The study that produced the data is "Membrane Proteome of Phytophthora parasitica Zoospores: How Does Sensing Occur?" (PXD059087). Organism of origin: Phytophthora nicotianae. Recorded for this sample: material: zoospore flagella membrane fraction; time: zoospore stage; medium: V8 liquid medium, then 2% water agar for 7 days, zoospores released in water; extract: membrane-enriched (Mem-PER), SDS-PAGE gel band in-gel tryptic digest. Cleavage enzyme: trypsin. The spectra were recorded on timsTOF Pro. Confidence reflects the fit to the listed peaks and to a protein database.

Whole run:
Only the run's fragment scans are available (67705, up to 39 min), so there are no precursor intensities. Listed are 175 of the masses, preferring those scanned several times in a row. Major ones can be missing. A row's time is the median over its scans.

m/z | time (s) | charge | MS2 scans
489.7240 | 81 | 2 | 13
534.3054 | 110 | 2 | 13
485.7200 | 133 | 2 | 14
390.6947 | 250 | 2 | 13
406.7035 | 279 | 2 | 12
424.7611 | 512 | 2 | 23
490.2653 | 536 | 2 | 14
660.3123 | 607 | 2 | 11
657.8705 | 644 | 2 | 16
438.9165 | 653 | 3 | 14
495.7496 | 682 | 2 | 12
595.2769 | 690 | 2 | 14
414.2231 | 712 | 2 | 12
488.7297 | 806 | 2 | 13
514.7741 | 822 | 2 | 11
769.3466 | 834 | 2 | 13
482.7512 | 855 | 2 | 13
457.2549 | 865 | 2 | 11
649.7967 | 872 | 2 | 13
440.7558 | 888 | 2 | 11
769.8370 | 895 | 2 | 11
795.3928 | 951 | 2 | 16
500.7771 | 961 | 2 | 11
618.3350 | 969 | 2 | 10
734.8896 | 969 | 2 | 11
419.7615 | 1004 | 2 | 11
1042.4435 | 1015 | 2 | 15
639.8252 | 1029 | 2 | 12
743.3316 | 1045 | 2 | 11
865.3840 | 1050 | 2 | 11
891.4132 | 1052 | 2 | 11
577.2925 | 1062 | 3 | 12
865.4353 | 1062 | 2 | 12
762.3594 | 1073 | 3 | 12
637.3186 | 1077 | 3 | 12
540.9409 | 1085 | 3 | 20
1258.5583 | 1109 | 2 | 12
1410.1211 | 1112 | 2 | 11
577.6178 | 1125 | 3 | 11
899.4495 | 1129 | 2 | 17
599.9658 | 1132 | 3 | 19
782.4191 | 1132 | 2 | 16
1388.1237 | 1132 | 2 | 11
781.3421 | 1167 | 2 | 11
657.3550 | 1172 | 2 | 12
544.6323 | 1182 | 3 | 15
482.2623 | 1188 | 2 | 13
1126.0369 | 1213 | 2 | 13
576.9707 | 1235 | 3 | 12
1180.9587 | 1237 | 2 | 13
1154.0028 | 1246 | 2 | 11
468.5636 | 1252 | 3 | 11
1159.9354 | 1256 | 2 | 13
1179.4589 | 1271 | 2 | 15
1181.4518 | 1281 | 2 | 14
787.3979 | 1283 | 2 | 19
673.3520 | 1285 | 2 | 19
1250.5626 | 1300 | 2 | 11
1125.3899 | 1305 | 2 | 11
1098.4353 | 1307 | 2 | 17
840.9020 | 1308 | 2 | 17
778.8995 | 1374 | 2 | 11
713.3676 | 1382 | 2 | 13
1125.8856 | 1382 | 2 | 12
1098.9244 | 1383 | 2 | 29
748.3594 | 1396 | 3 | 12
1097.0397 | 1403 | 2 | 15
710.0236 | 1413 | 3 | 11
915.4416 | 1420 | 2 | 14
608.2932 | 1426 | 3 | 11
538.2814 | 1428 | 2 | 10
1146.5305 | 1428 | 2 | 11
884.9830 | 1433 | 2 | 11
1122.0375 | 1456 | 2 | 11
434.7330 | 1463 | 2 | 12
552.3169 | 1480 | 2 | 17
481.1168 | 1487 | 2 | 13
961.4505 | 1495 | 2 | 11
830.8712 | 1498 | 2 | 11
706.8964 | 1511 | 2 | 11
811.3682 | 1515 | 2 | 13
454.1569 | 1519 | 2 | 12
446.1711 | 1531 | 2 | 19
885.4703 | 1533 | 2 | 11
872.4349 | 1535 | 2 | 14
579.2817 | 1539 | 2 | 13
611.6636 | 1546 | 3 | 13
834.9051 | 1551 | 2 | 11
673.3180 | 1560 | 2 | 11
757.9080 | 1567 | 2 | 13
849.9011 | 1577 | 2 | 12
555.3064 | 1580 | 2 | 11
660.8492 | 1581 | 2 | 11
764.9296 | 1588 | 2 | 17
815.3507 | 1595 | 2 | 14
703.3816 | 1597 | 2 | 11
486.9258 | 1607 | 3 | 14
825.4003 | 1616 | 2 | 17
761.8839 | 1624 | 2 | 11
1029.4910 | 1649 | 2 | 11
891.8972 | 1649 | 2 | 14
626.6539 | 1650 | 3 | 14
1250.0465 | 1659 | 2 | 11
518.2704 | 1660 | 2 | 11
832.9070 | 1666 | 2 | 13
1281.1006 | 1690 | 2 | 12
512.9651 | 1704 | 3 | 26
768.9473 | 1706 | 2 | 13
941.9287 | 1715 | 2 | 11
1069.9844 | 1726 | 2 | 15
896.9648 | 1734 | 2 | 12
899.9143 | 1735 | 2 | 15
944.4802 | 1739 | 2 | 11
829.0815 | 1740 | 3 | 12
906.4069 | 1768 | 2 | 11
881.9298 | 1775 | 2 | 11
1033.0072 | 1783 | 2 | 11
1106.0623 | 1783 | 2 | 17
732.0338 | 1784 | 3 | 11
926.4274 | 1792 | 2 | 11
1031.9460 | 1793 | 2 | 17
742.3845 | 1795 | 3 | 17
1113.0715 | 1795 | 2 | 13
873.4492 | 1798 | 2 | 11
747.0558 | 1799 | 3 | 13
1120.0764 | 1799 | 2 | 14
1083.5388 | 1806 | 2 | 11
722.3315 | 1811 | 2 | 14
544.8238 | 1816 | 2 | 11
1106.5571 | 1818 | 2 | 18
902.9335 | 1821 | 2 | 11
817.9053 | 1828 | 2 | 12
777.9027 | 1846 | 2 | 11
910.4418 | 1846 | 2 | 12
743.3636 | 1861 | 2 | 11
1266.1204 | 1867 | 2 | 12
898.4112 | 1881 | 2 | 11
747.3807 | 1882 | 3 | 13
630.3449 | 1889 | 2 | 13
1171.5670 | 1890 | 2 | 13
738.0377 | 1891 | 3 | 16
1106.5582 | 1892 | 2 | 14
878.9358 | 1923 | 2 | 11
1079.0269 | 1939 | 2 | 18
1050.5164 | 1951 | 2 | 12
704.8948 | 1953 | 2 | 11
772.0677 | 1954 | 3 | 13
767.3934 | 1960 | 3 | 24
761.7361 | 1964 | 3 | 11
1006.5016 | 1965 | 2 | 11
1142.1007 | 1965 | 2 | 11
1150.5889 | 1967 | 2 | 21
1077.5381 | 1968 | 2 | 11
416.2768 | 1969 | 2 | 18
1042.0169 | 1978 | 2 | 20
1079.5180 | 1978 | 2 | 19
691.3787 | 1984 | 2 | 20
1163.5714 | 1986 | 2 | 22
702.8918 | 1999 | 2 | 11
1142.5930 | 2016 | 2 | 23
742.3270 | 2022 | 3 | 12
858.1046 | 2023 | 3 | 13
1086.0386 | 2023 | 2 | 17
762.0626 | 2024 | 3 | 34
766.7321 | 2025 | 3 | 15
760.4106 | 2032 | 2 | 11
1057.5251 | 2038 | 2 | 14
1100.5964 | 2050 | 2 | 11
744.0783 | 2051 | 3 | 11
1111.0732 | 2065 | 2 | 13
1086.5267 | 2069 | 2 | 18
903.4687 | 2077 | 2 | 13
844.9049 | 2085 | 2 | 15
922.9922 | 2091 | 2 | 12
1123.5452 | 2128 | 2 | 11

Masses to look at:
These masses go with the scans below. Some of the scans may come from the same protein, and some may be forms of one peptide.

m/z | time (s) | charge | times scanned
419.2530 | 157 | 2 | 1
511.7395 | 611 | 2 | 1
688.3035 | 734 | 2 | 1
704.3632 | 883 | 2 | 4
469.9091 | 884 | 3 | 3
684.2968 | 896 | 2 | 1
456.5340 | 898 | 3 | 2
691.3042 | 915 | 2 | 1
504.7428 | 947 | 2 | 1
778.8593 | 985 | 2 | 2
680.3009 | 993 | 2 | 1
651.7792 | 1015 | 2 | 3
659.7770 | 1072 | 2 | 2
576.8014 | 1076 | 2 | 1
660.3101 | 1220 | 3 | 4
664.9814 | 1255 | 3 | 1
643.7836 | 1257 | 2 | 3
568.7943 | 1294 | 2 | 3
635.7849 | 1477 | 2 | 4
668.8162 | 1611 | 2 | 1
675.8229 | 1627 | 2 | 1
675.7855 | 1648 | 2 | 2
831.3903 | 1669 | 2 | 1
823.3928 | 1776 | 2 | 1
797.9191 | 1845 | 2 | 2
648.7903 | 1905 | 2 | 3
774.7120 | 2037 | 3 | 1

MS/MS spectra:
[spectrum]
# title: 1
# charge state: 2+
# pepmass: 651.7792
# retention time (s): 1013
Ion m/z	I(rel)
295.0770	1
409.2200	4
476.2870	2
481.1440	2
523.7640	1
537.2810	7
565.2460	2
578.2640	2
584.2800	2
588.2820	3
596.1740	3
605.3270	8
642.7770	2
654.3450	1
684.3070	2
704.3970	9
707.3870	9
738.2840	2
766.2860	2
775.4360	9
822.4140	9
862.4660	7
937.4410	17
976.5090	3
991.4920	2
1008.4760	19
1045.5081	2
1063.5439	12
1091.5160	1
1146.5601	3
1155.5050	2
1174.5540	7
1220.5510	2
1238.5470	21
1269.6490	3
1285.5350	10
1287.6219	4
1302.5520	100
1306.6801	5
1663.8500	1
Fragment annotation: 295.0770 b2, 409.2200 y3, 481.1440 b4, 537.2810 y4, 578.2640 y10++, 596.1740 b5, 642.7770 precursor-H2O++, 707.3870 y6, 738.2840 a7, 766.2860 b7, 822.4140 y7, 937.4410 y8, 1008.4760 y9, 1091.5160 y10-CH4SO, 1155.5050 y10, 1302.5520 precursor
Top candidate: M[Oxidation]M[Oxidation]ADDGLQSFR
Match probability: 99%
Source protein: Beta-glucosidase (L917_09274, W2L4R6)

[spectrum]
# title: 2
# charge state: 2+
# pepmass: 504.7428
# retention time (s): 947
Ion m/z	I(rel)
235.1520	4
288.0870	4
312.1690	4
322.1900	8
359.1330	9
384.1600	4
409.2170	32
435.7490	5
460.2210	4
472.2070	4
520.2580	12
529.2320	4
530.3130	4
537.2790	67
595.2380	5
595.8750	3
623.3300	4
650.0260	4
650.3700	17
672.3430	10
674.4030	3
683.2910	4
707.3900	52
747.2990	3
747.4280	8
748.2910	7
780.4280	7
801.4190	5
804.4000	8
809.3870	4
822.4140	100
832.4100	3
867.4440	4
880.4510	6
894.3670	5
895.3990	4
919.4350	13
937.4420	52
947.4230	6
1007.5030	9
Relative to scan 1, this peptide measures about 294.07 Da lighter. Recurring here: that scan's y3, y4, y6, y7 and y8. Shifted by that mass: scan 1's b7 to 472.2070 (b5 here).
Fragment annotation: 288.0870 int DDG, 322.1900 y2, 409.2170 y3, 460.2210 y8-H2O++, 472.2070 b5, 520.2580 y4-NH3, 537.2790 y4, 650.3700 y5, 707.3900 y6, 804.4000 y7-H2O, 822.4140 y7, 919.4350 y8-H2O, 937.4420 y8
Top candidate: ADDGLQSFR
Match probability: 99%
Source protein: Beta-glucosidase (L917_09274, W2L4R6)

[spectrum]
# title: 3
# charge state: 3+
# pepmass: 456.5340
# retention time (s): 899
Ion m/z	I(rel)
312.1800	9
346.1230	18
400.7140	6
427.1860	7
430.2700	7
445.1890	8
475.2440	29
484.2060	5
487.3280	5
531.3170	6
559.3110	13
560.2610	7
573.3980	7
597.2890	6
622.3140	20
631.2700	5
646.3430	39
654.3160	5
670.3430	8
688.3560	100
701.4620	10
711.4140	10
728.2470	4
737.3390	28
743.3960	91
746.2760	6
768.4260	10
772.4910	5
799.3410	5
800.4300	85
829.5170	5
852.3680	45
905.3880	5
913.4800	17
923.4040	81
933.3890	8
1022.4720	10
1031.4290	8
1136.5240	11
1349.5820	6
Fragment annotation: 312.1800 y2, 346.1230 b3, 445.1890 b4, 475.2440 y3, 622.3140 y4, 737.3390 y5, 746.2760 b7, 852.3680 y6, 905.3880 y7-H2O, 923.4040 y7, 1022.4720 y8, 1136.5240 y9
Top candidate: C[Carbamidomethyl]ANVADDFYHR
Match probability: 99%
Source protein: Beta-glucosidase (L917_09274, W2L4R6)
Likely interfering peptide: IGPDEAALK (2+, m/z 457.25): 531.3170 y5, 646.3430 y6, 654.3160 b7, 743.3960 y7

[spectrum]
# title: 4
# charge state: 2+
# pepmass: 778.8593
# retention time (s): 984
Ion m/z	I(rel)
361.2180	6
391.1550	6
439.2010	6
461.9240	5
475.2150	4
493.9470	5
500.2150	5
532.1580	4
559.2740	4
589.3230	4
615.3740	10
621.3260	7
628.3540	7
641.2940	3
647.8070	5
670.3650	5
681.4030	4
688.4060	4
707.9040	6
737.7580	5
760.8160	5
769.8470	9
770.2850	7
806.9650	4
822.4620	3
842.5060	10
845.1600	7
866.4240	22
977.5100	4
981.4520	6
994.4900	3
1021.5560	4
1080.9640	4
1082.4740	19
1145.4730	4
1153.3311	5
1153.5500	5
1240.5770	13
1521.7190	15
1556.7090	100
Fragment annotation: 475.2150 b6, 769.8470 precursor-H2O++, 866.4240 y8, 981.4520 y9, 1153.5500 y11, 1240.5770 y12, 1556.7090 precursor
Top candidate: ASSASATDFSDAEVAK
Match probability: 90%
Source protein: RanBD1 domain-containing protein (L916_12763, W2ILV1)

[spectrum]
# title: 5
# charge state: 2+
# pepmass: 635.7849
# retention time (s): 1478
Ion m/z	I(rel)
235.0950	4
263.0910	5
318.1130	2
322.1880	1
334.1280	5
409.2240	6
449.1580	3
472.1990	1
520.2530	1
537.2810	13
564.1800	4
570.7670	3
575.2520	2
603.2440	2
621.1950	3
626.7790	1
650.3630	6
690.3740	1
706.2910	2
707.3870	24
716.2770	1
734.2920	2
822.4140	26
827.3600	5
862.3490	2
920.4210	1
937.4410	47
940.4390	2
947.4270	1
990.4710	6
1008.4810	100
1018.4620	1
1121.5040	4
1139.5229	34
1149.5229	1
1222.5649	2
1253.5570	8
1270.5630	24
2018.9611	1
Relative to scan 1, the neutral mass is about 31.99 Da lighter. The peaks in common include that scan's y3, y4, y6, y7, y8 and y9. Shifted by that mass: scan 1's b2 to 263.0910, b4 to 449.1580, b5 to 564.1800, b7 to 734.2920.
Fragment annotation: 235.0950 a2, 263.0910 b2, 318.1130 int MAD, 322.1880 y2, 334.1280 b3, 409.2240 y3, 449.1580 b4, 520.2530 y4-NH3, 537.2810 y4, 564.1800 b5, 621.1950 b6, 626.7790 precursor-H2O++, 650.3630 y5, 690.3740 y6-NH3, 706.2910 a7, 707.3870 y6, 716.2770 b7-H2O, 734.2920 b7, 822.4140 y7, 862.3490 b8, 920.4210 y8-NH3, 937.4410 y8, 990.4710 y9-H2O, 1008.4810 y9, 1121.5040 y10-H2O, 1139.5229 y10, 1270.5630 precursor
Top candidate: MMADDGLQSFR
Match probability: 99%
Source protein: Beta-glucosidase (L917_09274, W2L4R6)

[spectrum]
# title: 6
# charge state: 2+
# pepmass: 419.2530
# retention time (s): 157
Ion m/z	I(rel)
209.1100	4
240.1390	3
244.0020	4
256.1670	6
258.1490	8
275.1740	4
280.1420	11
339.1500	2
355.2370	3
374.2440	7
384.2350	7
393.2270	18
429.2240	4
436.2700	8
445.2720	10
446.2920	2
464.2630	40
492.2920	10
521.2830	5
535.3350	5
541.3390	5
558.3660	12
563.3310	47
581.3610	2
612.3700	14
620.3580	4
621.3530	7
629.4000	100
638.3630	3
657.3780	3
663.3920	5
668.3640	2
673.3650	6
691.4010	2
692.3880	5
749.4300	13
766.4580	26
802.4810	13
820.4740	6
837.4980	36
Fragment annotation: 256.1670 int ALA, 258.1490 y2-NH3, 275.1740 y2, 280.1420 b3, 355.2370 int ALAV, 374.2440 y3, 393.2270 b4, 436.2700 a5, 445.2720 y4, 464.2630 b5, 535.3350 a6, 541.3390 y5-NH3, 558.3660 y5, 563.3310 b6, 612.3700 y6-NH3, 629.4000 y6, 673.3650 b7-H2O, 691.4010 b7, 749.4300 y7-NH3, 766.4580 y7, 837.4980 precursor
Top candidate: AHALAVQK
Match probability: 99%
Source protein: Beta-glucosidase (L917_09274, W2L4R6)

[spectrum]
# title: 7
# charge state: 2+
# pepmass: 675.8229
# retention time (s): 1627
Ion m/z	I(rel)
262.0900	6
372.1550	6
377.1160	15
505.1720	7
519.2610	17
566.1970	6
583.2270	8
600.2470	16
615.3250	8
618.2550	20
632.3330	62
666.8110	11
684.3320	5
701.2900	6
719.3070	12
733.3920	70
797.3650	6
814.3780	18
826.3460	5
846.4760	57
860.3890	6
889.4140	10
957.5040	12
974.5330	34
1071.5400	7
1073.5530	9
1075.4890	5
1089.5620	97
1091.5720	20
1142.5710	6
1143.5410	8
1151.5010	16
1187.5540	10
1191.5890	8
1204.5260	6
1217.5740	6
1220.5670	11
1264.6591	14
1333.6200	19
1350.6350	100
Fragment annotation: 262.0900 b2, 377.1160 b3, 505.1720 b4, 519.2610 y4, 600.2470 b5-H2O, 615.3250 y5-NH3, 618.2550 b5, 632.3330 y5, 666.8110 precursor-H2O++, 701.2900 b6-H2O, 719.3070 b6, 733.3920 y6, 814.3780 b7-H2O, 846.4760 y7, 889.4140 b8, 957.5040 y8-NH3, 974.5330 y8, 1071.5400 y9-H2O, 1075.4890 b9, 1089.5620 y9, 1204.5260 b10, 1350.6350 precursor
Top candidate: SC[Propionamide]DQLTLGWEK
Match probability: 75%
Next best: something unlisted (prob. 25%)
Source protein: Beta-glucosidase (L917_09274, W2L4R6), if the peptide is right

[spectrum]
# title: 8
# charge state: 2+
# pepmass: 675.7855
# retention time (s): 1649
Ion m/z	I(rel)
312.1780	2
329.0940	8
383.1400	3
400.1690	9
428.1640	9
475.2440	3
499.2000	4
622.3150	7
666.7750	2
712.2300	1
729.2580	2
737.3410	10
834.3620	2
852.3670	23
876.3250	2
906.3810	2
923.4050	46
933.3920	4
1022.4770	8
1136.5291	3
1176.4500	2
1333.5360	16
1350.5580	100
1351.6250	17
Relative to scan 3, this peptide measures about 17.02 Da lighter. The peaks in common include scan 3's y2, y3, y4, y5, y6, y7, y8 and y9. Shifted by that mass: that scan's b3 to 329.0940, b4 to 428.1640, b7 to 729.2580.
Fragment annotation: 312.1780 y2, 329.0940 b3, 400.1690 a4, 428.1640 b4, 475.2440 y3, 499.2000 b5, 622.3150 y4, 666.7750 precursor-H2O++, 712.2300 b7-NH3, 729.2580 b7, 737.3410 y5, 834.3620 y6-H2O, 852.3670 y6, 876.3250 b8, 906.3810 y7-NH3, 923.4050 y7, 1022.4770 y8, 1136.5291 y9, 1176.4500 b10, 1350.5580 precursor
Top candidate: C[Pyro-carbamidomethyl]ANVADDFYHR
Match probability: 75%
Next best: something unlisted (prob. 25%)
Source protein: Beta-glucosidase (L917_09274, W2L4R6), if the peptide is right

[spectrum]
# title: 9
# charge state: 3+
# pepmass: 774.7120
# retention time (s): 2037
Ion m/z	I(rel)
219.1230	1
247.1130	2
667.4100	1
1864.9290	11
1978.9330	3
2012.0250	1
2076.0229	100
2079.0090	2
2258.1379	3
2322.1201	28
Fragment annotation: 247.1130 b2, 1864.9290 y16, 1978.9330 y17, 2012.0250 y18-CH4SO, 2076.0229 y18, 2322.1201 precursor
Top candidate: M[Oxidation]VPNPTGIAFYHDLIDEM[Oxidation]VK
Match probability: 60%
Next best: something unlisted (prob. 40%)
Source protein: Beta-glucosidase (L917_09274, W2L4R6), if the peptide is right

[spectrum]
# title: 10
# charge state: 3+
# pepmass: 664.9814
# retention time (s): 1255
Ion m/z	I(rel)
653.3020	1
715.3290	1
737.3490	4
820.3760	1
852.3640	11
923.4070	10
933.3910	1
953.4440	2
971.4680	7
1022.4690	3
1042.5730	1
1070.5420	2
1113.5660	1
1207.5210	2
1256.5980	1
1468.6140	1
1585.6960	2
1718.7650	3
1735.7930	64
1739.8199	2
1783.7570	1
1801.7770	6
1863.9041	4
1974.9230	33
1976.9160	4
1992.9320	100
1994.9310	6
Fragment annotation: 737.3490 y5, 852.3640 y6, 923.4070 y7, 953.4440 b9-H2O, 971.4680 b9, 1022.4690 y8, 1070.5420 b10, 1256.5980 b12, 1468.6140 y12, 1718.7650 y15-NH3, 1735.7930 y15, 1801.7770 b16-NH3, 1863.9041 y16, 1992.9320 precursor
Top candidate: EKPGLSC[Propionamide]ANVADDFYHR
Match probability: 35%
Next best: something unlisted (prob. 65%)
Source protein: Beta-glucosidase (L917_09274, W2L4R6), if the peptide is right

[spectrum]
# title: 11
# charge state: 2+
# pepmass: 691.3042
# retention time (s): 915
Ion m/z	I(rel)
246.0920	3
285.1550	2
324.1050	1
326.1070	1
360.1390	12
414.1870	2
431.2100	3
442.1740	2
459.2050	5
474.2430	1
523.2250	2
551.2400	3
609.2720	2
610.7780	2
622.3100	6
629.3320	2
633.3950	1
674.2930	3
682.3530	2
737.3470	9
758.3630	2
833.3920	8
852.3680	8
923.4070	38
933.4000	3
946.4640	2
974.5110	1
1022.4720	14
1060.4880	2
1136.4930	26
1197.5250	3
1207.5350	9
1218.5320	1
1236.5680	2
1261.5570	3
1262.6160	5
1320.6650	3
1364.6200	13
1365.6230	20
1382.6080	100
Compared with scan 3, the neutral mass is about 14.01 Da heavier. The peaks in common include scan 3's y4, y5, y6, y7 and y8. Moved by the same mass: scan 3's b3 to 360.1390, b4 to 459.2050.
Fragment annotation: 246.0920 b2, 285.1550 int ANV, 360.1390 b3, 431.2100 a4, 442.1740 b4-NH3, 459.2050 b4, 622.3100 y4, 737.3470 y5, 852.3680 y6, 923.4070 y7, 1022.4720 y8, 1136.4930 y9, 1207.5350 y10
Top candidate: C[Propionamide]ANVADDFYHR
Match probability: 90%
Source protein: Beta-glucosidase (L917_09274, W2L4R6)

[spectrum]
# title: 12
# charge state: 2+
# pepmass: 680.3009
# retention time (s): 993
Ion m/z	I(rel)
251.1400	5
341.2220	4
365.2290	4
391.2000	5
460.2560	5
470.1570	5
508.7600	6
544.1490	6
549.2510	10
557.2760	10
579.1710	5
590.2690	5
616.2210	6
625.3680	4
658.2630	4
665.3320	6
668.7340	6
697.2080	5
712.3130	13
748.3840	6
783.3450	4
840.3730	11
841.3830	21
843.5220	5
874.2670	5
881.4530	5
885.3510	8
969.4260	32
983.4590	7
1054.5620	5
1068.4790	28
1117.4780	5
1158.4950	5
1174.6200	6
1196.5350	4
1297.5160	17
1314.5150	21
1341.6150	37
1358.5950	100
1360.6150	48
Fragment annotation: 391.2000 b3, 549.2510 y5, 590.2690 y11-NH3++, 712.3130 y6, 783.3450 y7, 840.3730 y8, 969.4260 y9, 1068.4790 y10, 1196.5350 y11
Top candidate: YQVEGAYMEGGR
Match probability: 99%
Source protein: Beta-glucosidase (L917_09274, W2L4R6)

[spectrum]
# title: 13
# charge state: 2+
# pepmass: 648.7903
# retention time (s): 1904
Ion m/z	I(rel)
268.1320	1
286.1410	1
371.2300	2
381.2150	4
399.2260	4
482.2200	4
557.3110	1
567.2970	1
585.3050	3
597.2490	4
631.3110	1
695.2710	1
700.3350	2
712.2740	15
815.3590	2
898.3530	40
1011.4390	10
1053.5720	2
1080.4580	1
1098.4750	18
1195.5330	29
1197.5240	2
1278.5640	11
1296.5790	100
Fragment annotation: 268.1320 b3-H2O, 286.1410 b3, 371.2300 a4, 381.2150 b4-H2O, 399.2260 b4, 482.2200 y3, 557.3110 a5, 567.2970 b5-H2O, 585.3050 b5, 597.2490 y4, 700.3350 b6, 712.2740 y5, 815.3590 b7, 898.3530 y6, 1011.4390 y7, 1080.4580 y8-H2O, 1098.4750 y8, 1195.5330 y9, 1296.5790 precursor
Top candidate: TPSIWDDFC[Carbamidomethyl]R
Match probability: 99%
Source protein: Beta-glucosidase (L917_09274, W2L4R6)

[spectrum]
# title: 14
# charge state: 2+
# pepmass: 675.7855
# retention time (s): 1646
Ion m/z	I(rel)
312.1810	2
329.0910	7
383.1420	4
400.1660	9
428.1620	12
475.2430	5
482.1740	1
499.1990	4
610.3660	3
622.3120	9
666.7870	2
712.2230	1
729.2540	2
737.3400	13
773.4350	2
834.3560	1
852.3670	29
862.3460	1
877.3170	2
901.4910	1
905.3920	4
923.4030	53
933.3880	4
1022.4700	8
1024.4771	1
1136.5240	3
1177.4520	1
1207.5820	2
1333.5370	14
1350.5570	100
Against scan 3, the neutral mass is about 17.02 Da lighter. Shared peaks include that scan's y2, y3, y4, y5, y6, y7, y8 and y9. Moved by the same mass: scan 3's b3 to 329.0910, b4 to 428.1620, b7 to 729.2540.
Fragment annotation: 312.1810 y2, 329.0910 b3, 400.1660 a4, 428.1620 b4, 475.2430 y3, 482.1740 b5-NH3, 499.1990 b5, 622.3120 y4, 712.2230 b7-NH3, 729.2540 b7, 737.3400 y5, 834.3560 y6-H2O, 852.3670 y6, 905.3920 y7-H2O, 923.4030 y7, 1022.4700 y8, 1136.5240 y9, 1350.5570 precursor
Top candidate: C[Pyro-carbamidomethyl]ANVADDFYHR
Match probability: 75%
Next best: something unlisted (prob. 25%)
Source protein: Beta-glucosidase (L917_09274, W2L4R6), if the peptide is right

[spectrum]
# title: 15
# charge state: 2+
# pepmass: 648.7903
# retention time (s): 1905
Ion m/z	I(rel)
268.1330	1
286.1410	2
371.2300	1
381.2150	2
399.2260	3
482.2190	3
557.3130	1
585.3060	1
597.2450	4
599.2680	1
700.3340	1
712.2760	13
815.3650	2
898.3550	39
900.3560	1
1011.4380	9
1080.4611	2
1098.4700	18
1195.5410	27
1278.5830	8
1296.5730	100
The same precursor as scan 13 and at about the same time. Recurring here: that scan's b6, b7, y3, y4, y5, y6, y7 and y8.
Fragment annotation: 268.1330 b3-H2O, 286.1410 b3, 371.2300 a4, 381.2150 b4-H2O, 399.2260 b4, 482.2190 y3, 557.3130 a5, 585.3060 b5, 597.2450 y4, 700.3340 b6, 712.2760 y5, 815.3650 b7, 898.3550 y6, 1011.4380 y7, 1080.4611 y8-H2O, 1098.4700 y8, 1296.5730 precursor
Top candidate: TPSIWDDFC[Carbamidomethyl]R
Match probability: 99%
Source protein: Beta-glucosidase (L917_09274, W2L4R6)

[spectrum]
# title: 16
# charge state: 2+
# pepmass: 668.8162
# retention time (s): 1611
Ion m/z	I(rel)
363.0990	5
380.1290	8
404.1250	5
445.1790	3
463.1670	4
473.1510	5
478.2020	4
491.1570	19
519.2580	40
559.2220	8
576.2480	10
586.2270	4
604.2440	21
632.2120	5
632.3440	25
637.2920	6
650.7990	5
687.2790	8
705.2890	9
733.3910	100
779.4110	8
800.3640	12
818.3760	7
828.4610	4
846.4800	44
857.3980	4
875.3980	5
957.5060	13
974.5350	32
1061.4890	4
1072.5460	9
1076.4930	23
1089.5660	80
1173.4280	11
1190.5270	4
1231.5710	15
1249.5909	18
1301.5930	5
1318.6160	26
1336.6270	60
Fragment annotation: 363.0990 b3, 404.1250 int C[Carbamidomethyl]DQ, 463.1670 a4, 473.1510 b4-H2O, 491.1570 b4, 519.2580 y4, 576.2480 a5, 586.2270 b5-H2O, 604.2440 b5, 632.3440 y5, 687.2790 b6-H2O, 705.2890 b6, 733.3910 y6, 800.3640 b7-H2O, 818.3760 b7, 828.4610 y7-H2O, 846.4800 y7, 857.3980 b8-H2O, 875.3980 b8, 957.5060 y8-NH3, 974.5350 y8, 1061.4890 b9, 1072.5460 y9-NH3, 1089.5660 y9, 1190.5270 b10, 1231.5710 y10-H2O, 1249.5909 y10, 1336.6270 precursor
Top candidate: SC[Carbamidomethyl]DQLTLGWEK
Match probability: 99%
Source protein: Beta-glucosidase (L917_09274, W2L4R6)

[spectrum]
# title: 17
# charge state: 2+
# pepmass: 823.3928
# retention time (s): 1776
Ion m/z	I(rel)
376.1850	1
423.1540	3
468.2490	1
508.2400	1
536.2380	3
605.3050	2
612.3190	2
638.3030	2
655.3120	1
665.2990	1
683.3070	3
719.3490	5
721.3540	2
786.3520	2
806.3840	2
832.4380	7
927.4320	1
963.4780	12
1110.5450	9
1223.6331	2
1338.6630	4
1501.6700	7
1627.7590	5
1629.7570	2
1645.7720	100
Fragment annotation: 423.1540 b4, 468.2490 y4, 508.2400 a5, 536.2380 b5, 605.3050 y5, 612.3190 y10++, 655.3120 a6, 665.2990 b6-H2O, 683.3070 b6, 719.3490 y6, 832.4380 y7, 927.4320 b8, 963.4780 y8, 1110.5450 y9, 1223.6331 y10, 1338.6630 y11, 1645.7720 precursor
Top candidate: GSYDLFMINHYASK
Match probability: 99%
Source protein: Beta-glucosidase (L917_09274, W2L4R6)

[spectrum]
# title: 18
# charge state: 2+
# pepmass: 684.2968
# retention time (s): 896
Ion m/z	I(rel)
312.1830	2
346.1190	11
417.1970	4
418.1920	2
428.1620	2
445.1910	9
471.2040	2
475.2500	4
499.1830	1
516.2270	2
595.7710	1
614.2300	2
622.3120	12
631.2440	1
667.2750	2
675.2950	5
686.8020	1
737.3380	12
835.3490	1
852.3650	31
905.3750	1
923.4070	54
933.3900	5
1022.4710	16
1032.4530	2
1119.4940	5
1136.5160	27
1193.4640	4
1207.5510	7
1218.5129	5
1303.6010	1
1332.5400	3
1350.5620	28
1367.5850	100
Same neutral mass as scan 3, in a different charge state and at about the same time. Shared peaks include that scan's y2, y3, y4, y5, y6, y7, y8 and y9.
Fragment annotation: 312.1830 y2, 346.1190 b3, 428.1620 b4-NH3, 445.1910 b4, 475.2500 y3, 516.2270 b5, 595.7710 y10-NH3++, 614.2300 b6-NH3, 622.3120 y4, 631.2440 b6, 675.2950 precursor-H2O++, 737.3380 y5, 835.3490 y6-NH3, 852.3650 y6, 923.4070 y7, 1022.4710 y8, 1119.4940 y9-NH3, 1136.5160 y9, 1193.4640 b10, 1207.5510 y10, 1367.5850 precursor
Top candidate: C[Carbamidomethyl]ANVADDFYHR
Match probability: 99%
Source protein: Beta-glucosidase (L917_09274, W2L4R6)

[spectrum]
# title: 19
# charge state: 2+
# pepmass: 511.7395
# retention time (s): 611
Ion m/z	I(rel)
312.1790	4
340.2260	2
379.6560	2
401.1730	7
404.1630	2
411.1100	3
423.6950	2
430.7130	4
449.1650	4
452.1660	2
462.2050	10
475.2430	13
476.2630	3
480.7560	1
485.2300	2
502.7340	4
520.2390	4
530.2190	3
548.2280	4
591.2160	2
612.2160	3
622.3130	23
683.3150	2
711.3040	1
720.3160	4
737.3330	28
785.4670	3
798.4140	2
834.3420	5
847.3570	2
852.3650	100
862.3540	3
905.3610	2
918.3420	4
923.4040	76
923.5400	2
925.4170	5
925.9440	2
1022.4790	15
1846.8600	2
Relative to scan 18, this peptide measures about 345.11 Da lighter. The peaks in common include that scan's y2, y3, y4, y5, y6 and y7.
Fragment annotation: 312.1790 y2, 401.1730 b4, 449.1650 int ADDF, 462.2050 y7++, 475.2430 y3, 502.7340 precursor-H2O++, 622.3130 y4, 711.3040 b6, 720.3160 y5-NH3, 737.3330 y5, 852.3650 y6, 923.4040 y7, 1022.4790 precursor
Top candidate: VADDFYHR
Match probability: 99%
Source protein: Beta-glucosidase (L917_09274, W2L4R6)

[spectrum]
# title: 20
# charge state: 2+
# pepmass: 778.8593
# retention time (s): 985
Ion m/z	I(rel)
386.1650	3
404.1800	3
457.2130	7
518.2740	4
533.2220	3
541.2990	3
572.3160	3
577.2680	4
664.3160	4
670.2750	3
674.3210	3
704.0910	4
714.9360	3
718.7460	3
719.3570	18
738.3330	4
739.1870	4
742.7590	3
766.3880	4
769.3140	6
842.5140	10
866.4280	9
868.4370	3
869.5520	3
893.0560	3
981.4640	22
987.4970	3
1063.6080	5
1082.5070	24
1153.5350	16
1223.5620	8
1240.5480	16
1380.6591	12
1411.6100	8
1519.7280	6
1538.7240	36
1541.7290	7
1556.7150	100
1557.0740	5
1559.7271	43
The same precursor as scan 4 and at about the same time. The peaks in common include that scan's y8, y9 and y11.
Fragment annotation: 386.1650 b5-H2O, 404.1800 b5, 457.2130 b6-H2O, 577.2680 y11++, 719.3570 y7, 866.4280 y8, 981.4640 y9, 1082.5070 y10, 1153.5350 y11, 1223.5620 y12-NH3, 1240.5480 y12, 1556.7150 precursor
Top candidate: ASSASATDFSDAEVAK
Match probability: 90%
Source protein: RanBD1 domain-containing protein (L916_12763, W2ILV1)

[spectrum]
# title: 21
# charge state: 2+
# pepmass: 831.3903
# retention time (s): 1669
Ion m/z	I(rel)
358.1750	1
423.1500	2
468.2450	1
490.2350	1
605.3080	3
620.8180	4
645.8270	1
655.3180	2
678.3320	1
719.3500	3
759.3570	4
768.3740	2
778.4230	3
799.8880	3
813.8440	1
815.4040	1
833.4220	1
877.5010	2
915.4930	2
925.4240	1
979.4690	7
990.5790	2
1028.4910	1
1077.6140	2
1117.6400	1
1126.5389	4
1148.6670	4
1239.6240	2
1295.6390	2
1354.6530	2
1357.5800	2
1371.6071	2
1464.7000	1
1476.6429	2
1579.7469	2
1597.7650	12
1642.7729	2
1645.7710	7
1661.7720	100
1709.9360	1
Against scan 17, the neutral mass is about 16.00 Da heavier. Recurring here: scan 17's b4, y4, y5 and y6. Moved by the same mass: scan 17's y8 to 979.4690, y9 to 1126.5389, y10 to 1239.6240, y11 to 1354.6530.
Fragment annotation: 423.1500 b4, 468.2450 y4, 490.2350 y8++, 605.3080 y5, 719.3500 y6, 759.3570 y12++, 815.4040 y7-NH3, 925.4240 b8-H2O, 979.4690 y8, 1126.5389 y9, 1239.6240 y10, 1354.6530 y11, 1357.5800 b11, 1661.7720 precursor
Top candidate: GSYDLFM[Oxidation]INHYASK
Match probability: 99%
Source protein: Beta-glucosidase (L917_09274, W2L4R6)

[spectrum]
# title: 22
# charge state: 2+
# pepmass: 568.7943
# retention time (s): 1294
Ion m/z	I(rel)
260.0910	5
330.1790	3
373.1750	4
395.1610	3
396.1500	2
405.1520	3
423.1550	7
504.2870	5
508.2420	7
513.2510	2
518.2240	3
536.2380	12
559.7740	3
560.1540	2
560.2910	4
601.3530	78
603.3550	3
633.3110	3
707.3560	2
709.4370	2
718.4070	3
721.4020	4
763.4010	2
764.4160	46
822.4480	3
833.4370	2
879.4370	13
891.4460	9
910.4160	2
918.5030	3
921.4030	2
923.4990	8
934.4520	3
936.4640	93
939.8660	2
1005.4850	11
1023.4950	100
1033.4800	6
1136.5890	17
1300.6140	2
Fragment annotation: 260.0910 int SGD, 373.1750 b4, 423.1550 int SGDY, 508.2420 a5, 518.2240 b5-H2O, 536.2380 b5, 601.3530 y5, 764.4160 y6, 879.4370 y7, 936.4640 y8, 1005.4850 y9-H2O, 1023.4950 y9, 1136.5890 precursor
Top candidate: ISGDYPVVMR
Match probability: 99%
Source protein: Beta-glucosidase (L917_09274, W2L4R6)

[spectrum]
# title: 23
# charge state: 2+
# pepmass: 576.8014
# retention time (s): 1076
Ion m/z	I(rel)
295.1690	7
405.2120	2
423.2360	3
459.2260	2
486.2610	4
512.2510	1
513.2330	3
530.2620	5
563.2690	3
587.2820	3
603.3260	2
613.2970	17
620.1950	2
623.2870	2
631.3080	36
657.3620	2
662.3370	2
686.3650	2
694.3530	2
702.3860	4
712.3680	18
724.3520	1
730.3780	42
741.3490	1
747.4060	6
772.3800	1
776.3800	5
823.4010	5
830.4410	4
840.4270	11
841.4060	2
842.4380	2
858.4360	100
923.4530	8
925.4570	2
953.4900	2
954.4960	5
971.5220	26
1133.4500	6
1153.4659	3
Fragment annotation: -
Top candidate: no reliable match

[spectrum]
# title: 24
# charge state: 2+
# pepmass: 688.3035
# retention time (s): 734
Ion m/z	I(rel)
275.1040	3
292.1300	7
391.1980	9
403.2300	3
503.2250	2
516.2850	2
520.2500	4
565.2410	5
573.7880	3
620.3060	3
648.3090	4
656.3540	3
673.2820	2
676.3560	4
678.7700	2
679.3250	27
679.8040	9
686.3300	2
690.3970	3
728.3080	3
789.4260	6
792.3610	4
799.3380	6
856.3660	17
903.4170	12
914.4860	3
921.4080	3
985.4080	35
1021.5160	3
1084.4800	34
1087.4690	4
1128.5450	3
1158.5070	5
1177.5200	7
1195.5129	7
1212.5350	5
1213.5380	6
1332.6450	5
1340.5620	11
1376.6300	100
Relative to scan 12, the neutral mass is about 16.01 Da heavier. Recurring here: that scan's b3. Moved by the same mass: that scan's y6 to 728.3080, y7 to 799.3380, y8 to 856.3660, y10 to 1084.4800, y11 to 1212.5350.
Fragment annotation: 275.1040 b2-NH3, 292.1300 b2, 391.1980 b3, 520.2500 b4, 565.2410 y5, 620.3060 a6, 648.3090 b6, 728.3080 y6, 792.3610 y8-CH4SO, 799.3380 y7, 856.3660 y8, 921.4080 y9-CH4SO, 985.4080 y9, 1084.4800 y10, 1195.5129 y11-NH3, 1212.5350 y11, 1213.5380 y11 iso1
Top candidate: YQVEGAYM[Oxidation]EGGR
Match probability: 99%
Source protein: Beta-glucosidase (L917_09274, W2L4R6)

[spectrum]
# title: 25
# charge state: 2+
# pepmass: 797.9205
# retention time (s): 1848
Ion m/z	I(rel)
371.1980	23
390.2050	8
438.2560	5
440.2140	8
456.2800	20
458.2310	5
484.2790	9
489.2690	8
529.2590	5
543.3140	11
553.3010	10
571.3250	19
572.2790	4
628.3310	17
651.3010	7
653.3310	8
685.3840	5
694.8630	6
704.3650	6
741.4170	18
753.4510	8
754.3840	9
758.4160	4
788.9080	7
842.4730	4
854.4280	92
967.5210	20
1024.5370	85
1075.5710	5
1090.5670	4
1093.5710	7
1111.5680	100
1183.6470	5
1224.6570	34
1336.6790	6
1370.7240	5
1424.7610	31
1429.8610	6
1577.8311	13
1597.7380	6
Fragment annotation: -
Top candidate: no confident match

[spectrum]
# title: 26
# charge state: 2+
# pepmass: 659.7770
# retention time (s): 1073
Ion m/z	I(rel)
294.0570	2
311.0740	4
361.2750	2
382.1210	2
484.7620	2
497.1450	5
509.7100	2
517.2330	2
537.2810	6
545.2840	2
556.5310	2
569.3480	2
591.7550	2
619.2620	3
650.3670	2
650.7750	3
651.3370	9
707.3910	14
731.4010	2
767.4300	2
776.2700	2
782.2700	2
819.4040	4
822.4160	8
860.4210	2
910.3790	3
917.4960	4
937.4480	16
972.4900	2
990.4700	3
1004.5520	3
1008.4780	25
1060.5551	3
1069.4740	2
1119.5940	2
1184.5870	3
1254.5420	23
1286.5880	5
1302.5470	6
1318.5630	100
Relative to scan 1, the neutral mass is about 16.00 Da heavier. The peaks in common include that scan's y4, y6, y7, y8 and y9. Moved by the same mass: that scan's b2 to 311.0740, b4 to 497.1450, b7 to 782.2700.
Fragment annotation: 311.0740 b2, 497.1450 b4, 537.2810 y4, 650.3670 y5, 650.7750 precursor-H2O++, 707.3910 y6, 782.2700 b7, 822.4160 y7, 937.4480 y8, 990.4700 y9-H2O, 1008.4780 y9
Top candidate: M[Oxidation]M[Dioxidation]ADDGLQSFR
Match probability: 90%
Source protein: Beta-glucosidase (L917_09274, W2L4R6)

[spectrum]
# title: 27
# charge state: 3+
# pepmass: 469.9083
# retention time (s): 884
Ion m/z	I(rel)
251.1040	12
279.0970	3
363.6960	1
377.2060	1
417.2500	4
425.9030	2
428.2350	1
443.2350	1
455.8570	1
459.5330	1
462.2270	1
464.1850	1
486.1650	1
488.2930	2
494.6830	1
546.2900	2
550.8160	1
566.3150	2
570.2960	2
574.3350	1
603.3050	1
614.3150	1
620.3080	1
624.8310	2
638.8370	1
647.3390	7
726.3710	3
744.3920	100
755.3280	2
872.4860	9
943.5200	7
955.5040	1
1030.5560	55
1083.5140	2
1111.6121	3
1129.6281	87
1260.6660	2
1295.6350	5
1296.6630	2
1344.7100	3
Fragment annotation: 251.1040 a2, 279.0970 b2, 363.6960 y6-H2O++, 417.2500 y3, 428.2350 y7-NH3++, 546.2900 y4, 647.3390 y5, 744.3920 y6, 872.4860 y7, 943.5200 y8, 1030.5560 y9, 1111.6121 y10-H2O, 1129.6281 y10
Top candidate: DYVSAKPTELER
Match probability: 99%
Source protein: Beta-glucosidase (L917_09274, W2L4R6)

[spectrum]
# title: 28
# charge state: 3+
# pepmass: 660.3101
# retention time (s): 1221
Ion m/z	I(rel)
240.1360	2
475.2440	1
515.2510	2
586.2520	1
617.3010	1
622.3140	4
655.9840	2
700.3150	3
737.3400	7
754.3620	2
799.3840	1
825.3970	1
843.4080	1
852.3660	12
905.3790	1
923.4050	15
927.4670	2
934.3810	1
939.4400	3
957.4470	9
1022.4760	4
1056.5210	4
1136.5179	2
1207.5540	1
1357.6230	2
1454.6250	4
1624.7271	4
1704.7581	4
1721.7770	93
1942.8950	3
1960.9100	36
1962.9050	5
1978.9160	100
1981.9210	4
Relative to scan 3, the neutral mass is about 611.33 Da heavier. The peaks in common include scan 3's y3, y4, y5, y6, y7, y8 and y9. Moved by the same mass: that scan's b3 to 957.4470 (b9 here), b4 to 1056.5210 (b10 here), b7 to 1357.6230 (b13 here).
Fragment annotation: 240.1360 b2-H2O, 475.2440 y3, 617.3010 y16+++, 622.3140 y4, 737.3400 y5, 754.3620 b7-H2O, 825.3970 b8-H2O, 843.4080 b8, 852.3660 y6, 923.4050 y7, 939.4400 b9-H2O, 957.4470 b9, 1022.4760 y8, 1056.5210 b10, 1136.5179 y9, 1207.5540 y10, 1357.6230 b13, 1454.6250 y12, 1624.7271 y14, 1704.7581 y15-NH3, 1721.7770 y15, 1978.9160 precursor
Top candidate: EKPGLSC[Carbamidomethyl]ANVADDFYHR
Match probability: 99%
Source protein: Beta-glucosidase (L917_09274, W2L4R6)

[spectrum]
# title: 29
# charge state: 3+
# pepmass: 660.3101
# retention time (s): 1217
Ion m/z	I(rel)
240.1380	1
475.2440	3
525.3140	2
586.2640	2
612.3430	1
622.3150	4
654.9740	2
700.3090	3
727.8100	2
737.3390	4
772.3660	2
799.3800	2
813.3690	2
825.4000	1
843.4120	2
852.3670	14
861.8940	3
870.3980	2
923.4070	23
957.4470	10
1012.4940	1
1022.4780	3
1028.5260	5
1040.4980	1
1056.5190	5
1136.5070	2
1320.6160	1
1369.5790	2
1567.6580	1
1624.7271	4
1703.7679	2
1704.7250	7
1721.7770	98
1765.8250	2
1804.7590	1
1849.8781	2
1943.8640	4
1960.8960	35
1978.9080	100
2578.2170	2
The same precursor as scan 28 and at about the same time. Recurring here: that scan's y4, y5, y6, y7, y8, y9, y14 and y15.
Fragment annotation: 240.1380 b2-H2O, 475.2440 y3, 525.3140 b5, 586.2640 int PGLSC[Carbamidomethyl]A, 612.3430 b6, 622.3150 y4, 727.8100 y12++, 737.3390 y5, 772.3660 b7, 825.4000 b8-H2O, 843.4120 b8, 852.3670 y6, 923.4070 y7, 957.4470 b9, 1022.4780 y8, 1028.5260 a10, 1056.5190 b10, 1136.5070 y9, 1624.7271 y14, 1703.7679 y15-H2O, 1704.7250 y15-NH3, 1721.7770 y15, 1849.8781 y16, 1978.9080 precursor
Top candidate: EKPGLSC[Carbamidomethyl]ANVADDFYHR
Match probability: 99%
Source protein: Beta-glucosidase (L917_09274, W2L4R6)

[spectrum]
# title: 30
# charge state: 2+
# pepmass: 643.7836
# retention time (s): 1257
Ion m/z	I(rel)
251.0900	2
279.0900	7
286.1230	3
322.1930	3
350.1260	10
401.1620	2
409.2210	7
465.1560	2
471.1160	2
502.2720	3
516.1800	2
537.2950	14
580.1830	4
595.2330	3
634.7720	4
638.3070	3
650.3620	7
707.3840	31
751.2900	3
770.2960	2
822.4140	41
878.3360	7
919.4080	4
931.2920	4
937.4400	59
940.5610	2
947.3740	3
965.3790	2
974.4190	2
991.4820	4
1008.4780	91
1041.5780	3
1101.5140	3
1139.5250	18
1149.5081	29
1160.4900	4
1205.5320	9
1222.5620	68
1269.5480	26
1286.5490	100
Relative to scan 1, this peptide measures about 15.99 Da lighter. Shared peaks include that scan's y3, y6, y7, y8 and y9. Shifted by that mass: scan 1's b4 to 465.1560, b5 to 580.1830, y10 to 1139.5250.
Fragment annotation: 251.0900 a2, 286.1230 b3-CH4SO, 322.1930 y2, 350.1260 b3, 409.2210 y3, 465.1560 b4, 516.1800 b5-CH4SO, 580.1830 b5, 634.7720 precursor-H2O++, 650.3620 y5, 707.3840 y6, 822.4140 y7, 878.3360 b8, 937.4400 y8, 947.3740 b9-H2O, 965.3790 b9, 1008.4780 y9, 1139.5250 y10, 1286.5490 precursor
Top candidate: M[Oxidation]MADDGLQSFR
Match probability: 95%
Source protein: Beta-glucosidase (L917_09274, W2L4R6)

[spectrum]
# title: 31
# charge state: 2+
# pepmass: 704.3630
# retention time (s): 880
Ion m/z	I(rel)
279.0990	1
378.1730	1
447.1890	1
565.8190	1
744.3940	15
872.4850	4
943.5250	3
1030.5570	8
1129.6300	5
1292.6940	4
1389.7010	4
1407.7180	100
Same neutral mass as scan 27, at another charge and at about the same time. Recurring here: that scan's b2, y6, y7, y8, y9 and y10.
Fragment annotation: 279.0990 b2, 378.1730 b3, 447.1890 b4-H2O, 744.3940 y6, 872.4850 y7, 943.5250 y8, 1030.5570 y9, 1129.6300 y10, 1292.6940 y11, 1407.7180 precursor
Top candidate: DYVSAKPTELER
Match probability: 99%
Source protein: Beta-glucosidase (L917_09274, W2L4R6)

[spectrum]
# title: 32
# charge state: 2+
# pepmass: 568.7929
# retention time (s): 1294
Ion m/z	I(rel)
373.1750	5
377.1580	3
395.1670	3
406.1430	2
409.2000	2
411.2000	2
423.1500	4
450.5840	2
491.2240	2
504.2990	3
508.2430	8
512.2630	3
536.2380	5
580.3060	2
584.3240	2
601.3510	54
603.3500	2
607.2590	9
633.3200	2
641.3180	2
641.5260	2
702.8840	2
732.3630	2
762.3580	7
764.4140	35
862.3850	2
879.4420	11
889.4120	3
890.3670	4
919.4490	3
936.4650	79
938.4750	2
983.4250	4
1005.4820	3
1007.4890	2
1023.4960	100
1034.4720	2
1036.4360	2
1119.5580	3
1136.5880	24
The same precursor as scan 22 and at about the same time. Recurring here: that scan's b4, b5, y5, y6, y7, y8 and y9.
Fragment annotation: 373.1750 b4, 423.1500 int SGDY, 504.2990 y4, 508.2430 a5, 536.2380 b5, 584.3240 y5-NH3, 601.3510 y5, 732.3630 b7, 764.4140 y6, 879.4420 y7, 936.4650 y8, 1005.4820 y9-H2O, 1023.4960 y9, 1136.5880 precursor
Top candidate: ISGDYPVVMR
Match probability: 99%
Source protein: Beta-glucosidase (L917_09274, W2L4R6)

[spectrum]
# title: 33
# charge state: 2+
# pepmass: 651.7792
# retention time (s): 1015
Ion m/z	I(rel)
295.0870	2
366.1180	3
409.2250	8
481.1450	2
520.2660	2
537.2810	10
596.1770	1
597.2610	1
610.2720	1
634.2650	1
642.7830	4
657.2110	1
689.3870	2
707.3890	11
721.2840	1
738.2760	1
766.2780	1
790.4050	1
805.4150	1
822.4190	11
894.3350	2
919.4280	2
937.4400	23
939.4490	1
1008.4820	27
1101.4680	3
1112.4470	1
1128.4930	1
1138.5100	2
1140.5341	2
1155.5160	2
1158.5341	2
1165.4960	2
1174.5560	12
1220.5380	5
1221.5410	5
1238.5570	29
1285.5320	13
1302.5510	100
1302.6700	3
Same precursor as scan 1 and at about the same time. Recurring here: scan 1's b7, y3, y4, y6, y7, y8, y9 and y10.
Fragment annotation: 366.1180 b3, 409.2250 y3, 481.1450 b4, 537.2810 y4, 596.1770 b5, 642.7830 precursor-H2O++, 707.3890 y6, 766.2780 b7, 822.4190 y7, 894.3350 b8, 919.4280 y8-H2O, 937.4400 y8, 1008.4820 y9, 1155.5160 y10, 1302.5510 precursor
Top candidate: M[Oxidation]M[Oxidation]ADDGLQSFR
Match probability: 99%
Source protein: Beta-glucosidase (L917_09274, W2L4R6)

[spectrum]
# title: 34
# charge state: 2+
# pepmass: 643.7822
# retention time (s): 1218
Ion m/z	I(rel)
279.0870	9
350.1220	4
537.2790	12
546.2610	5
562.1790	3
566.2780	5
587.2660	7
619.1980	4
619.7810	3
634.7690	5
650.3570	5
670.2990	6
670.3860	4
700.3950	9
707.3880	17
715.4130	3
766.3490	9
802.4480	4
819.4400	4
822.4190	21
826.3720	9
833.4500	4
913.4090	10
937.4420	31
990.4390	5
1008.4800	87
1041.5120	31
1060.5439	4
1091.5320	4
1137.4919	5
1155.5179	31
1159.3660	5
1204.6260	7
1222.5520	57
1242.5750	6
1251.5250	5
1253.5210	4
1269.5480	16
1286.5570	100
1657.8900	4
The same precursor as scan 30. A modification may sit on another residue here, which would move the fragments between the two sites. The peaks in common include that scan's b3, y6, y7, y8 and y9.
Fragment annotation: 279.0870 b2, 350.1220 b3, 537.2790 y4, 707.3880 y6, 822.4190 y7, 937.4420 y8, 1008.4800 y9, 1155.5179 y10, 1286.5570 precursor
Top candidate: MM[Oxidation]ADDGLQSFR
Match probability: 90%
Next best: M[Oxidation]MADDGLQSFR (prob. 5%)
Source protein: Beta-glucosidase (L917_09274, W2L4R6)

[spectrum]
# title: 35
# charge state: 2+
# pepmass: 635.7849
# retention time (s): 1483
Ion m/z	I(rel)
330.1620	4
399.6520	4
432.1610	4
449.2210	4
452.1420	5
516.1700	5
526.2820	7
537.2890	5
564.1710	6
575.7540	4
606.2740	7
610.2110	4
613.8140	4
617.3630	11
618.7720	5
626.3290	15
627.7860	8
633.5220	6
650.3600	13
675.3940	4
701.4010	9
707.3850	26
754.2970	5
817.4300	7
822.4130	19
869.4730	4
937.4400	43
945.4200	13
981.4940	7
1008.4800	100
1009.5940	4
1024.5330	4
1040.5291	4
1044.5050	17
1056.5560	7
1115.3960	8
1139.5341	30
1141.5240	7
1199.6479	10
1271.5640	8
Same precursor as scan 5 and at about the same time. Recurring here: that scan's b5, y5, y6, y7, y8, y9 and y10.
Fragment annotation: 564.1710 b5, 650.3600 y5, 707.3850 y6, 822.4130 y7, 937.4400 y8, 1008.4800 y9, 1139.5341 y10
Top candidate: MMADDGLQSFR
Match probability: 99%
Source protein: Beta-glucosidase (L917_09274, W2L4R6)

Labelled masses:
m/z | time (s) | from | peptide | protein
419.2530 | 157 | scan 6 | AHALAVQK | Beta-glucosidase (W2L4R6)
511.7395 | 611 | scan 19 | VADDFYHR | Beta-glucosidase (W2L4R6)
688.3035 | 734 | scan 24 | YQVEGAYM[Oxidation]EGGR | Beta-glucosidase (W2L4R6)
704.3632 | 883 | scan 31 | DYVSAKPTELER | Beta-glucosidase (W2L4R6)
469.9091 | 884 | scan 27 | DYVSAKPTELER | Beta-glucosidase (W2L4R6)
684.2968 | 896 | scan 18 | C[Carbamidomethyl]ANVADDFYHR | Beta-glucosidase (W2L4R6)
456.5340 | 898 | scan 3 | C[Carbamidomethyl]ANVADDFYHR | Beta-glucosidase (W2L4R6)
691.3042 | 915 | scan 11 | C[Propionamide]ANVADDFYHR | Beta-glucosidase (W2L4R6)
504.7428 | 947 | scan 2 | ADDGLQSFR | Beta-glucosidase (W2L4R6)
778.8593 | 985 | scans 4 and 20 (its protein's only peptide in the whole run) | ASSASATDFSDAEVAK | RanBD1 domain-containing protein (W2ILV1) (rests on one peptide)
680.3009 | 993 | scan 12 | YQVEGAYMEGGR | Beta-glucosidase (W2L4R6)
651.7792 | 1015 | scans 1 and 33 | M[Oxidation]M[Oxidation]ADDGLQSFR | Beta-glucosidase (W2L4R6)
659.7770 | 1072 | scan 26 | M[Oxidation]M[Dioxidation]ADDGLQSFR | Beta-glucosidase (W2L4R6)
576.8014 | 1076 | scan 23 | unassigned | -
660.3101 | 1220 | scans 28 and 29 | EKPGLSC[Carbamidomethyl]ANVADDFYHR | Beta-glucosidase (W2L4R6)
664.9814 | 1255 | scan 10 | EKPGLSC[Propionamide]ANVADDFYHR (only a guess) | Beta-glucosidase (W2L4R6), if the peptide is right
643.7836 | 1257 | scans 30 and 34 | M[Oxidation]MADDGLQSFR | Beta-glucosidase (W2L4R6)
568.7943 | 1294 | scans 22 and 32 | ISGDYPVVMR | Beta-glucosidase (W2L4R6)
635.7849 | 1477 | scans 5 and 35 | MMADDGLQSFR | Beta-glucosidase (W2L4R6)
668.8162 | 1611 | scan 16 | SC[Carbamidomethyl]DQLTLGWEK | Beta-glucosidase (W2L4R6)
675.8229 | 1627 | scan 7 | SC[Propionamide]DQLTLGWEK (uncertain) | Beta-glucosidase (W2L4R6), if the peptide is right
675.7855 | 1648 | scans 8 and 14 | C[Pyro-carbamidomethyl]ANVADDFYHR (uncertain) | Beta-glucosidase (W2L4R6), if the peptide is right
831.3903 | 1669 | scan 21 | GSYDLFM[Oxidation]INHYASK | Beta-glucosidase (W2L4R6)
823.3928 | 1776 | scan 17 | GSYDLFMINHYASK | Beta-glucosidase (W2L4R6)
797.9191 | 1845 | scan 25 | unassigned | -
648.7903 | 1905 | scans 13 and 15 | TPSIWDDFC[Carbamidomethyl]R | Beta-glucosidase (W2L4R6)
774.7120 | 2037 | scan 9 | M[Oxidation]VPNPTGIAFYHDLIDEM[Oxidation]VK (uncertain) | Beta-glucosidase (W2L4R6), if the peptide is right

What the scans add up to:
- Scans 1, 2, 3, 5, 6, 11, 12, 13, 15, 16, 17, 18, 19, 21, 22, 24, 26, 27, 28, 29, 30, 31, 32, 33, 34 and 35: 12 peptides of Beta-glucosidase (L917_09274, W2L4R6). These scans cover residues 69-107, 114-124, 255-262, 317-326, 346-359, 372-382 and 511-522 of its 601 residues. Scans 7, 8, 9, 10 and 14 may belong here too.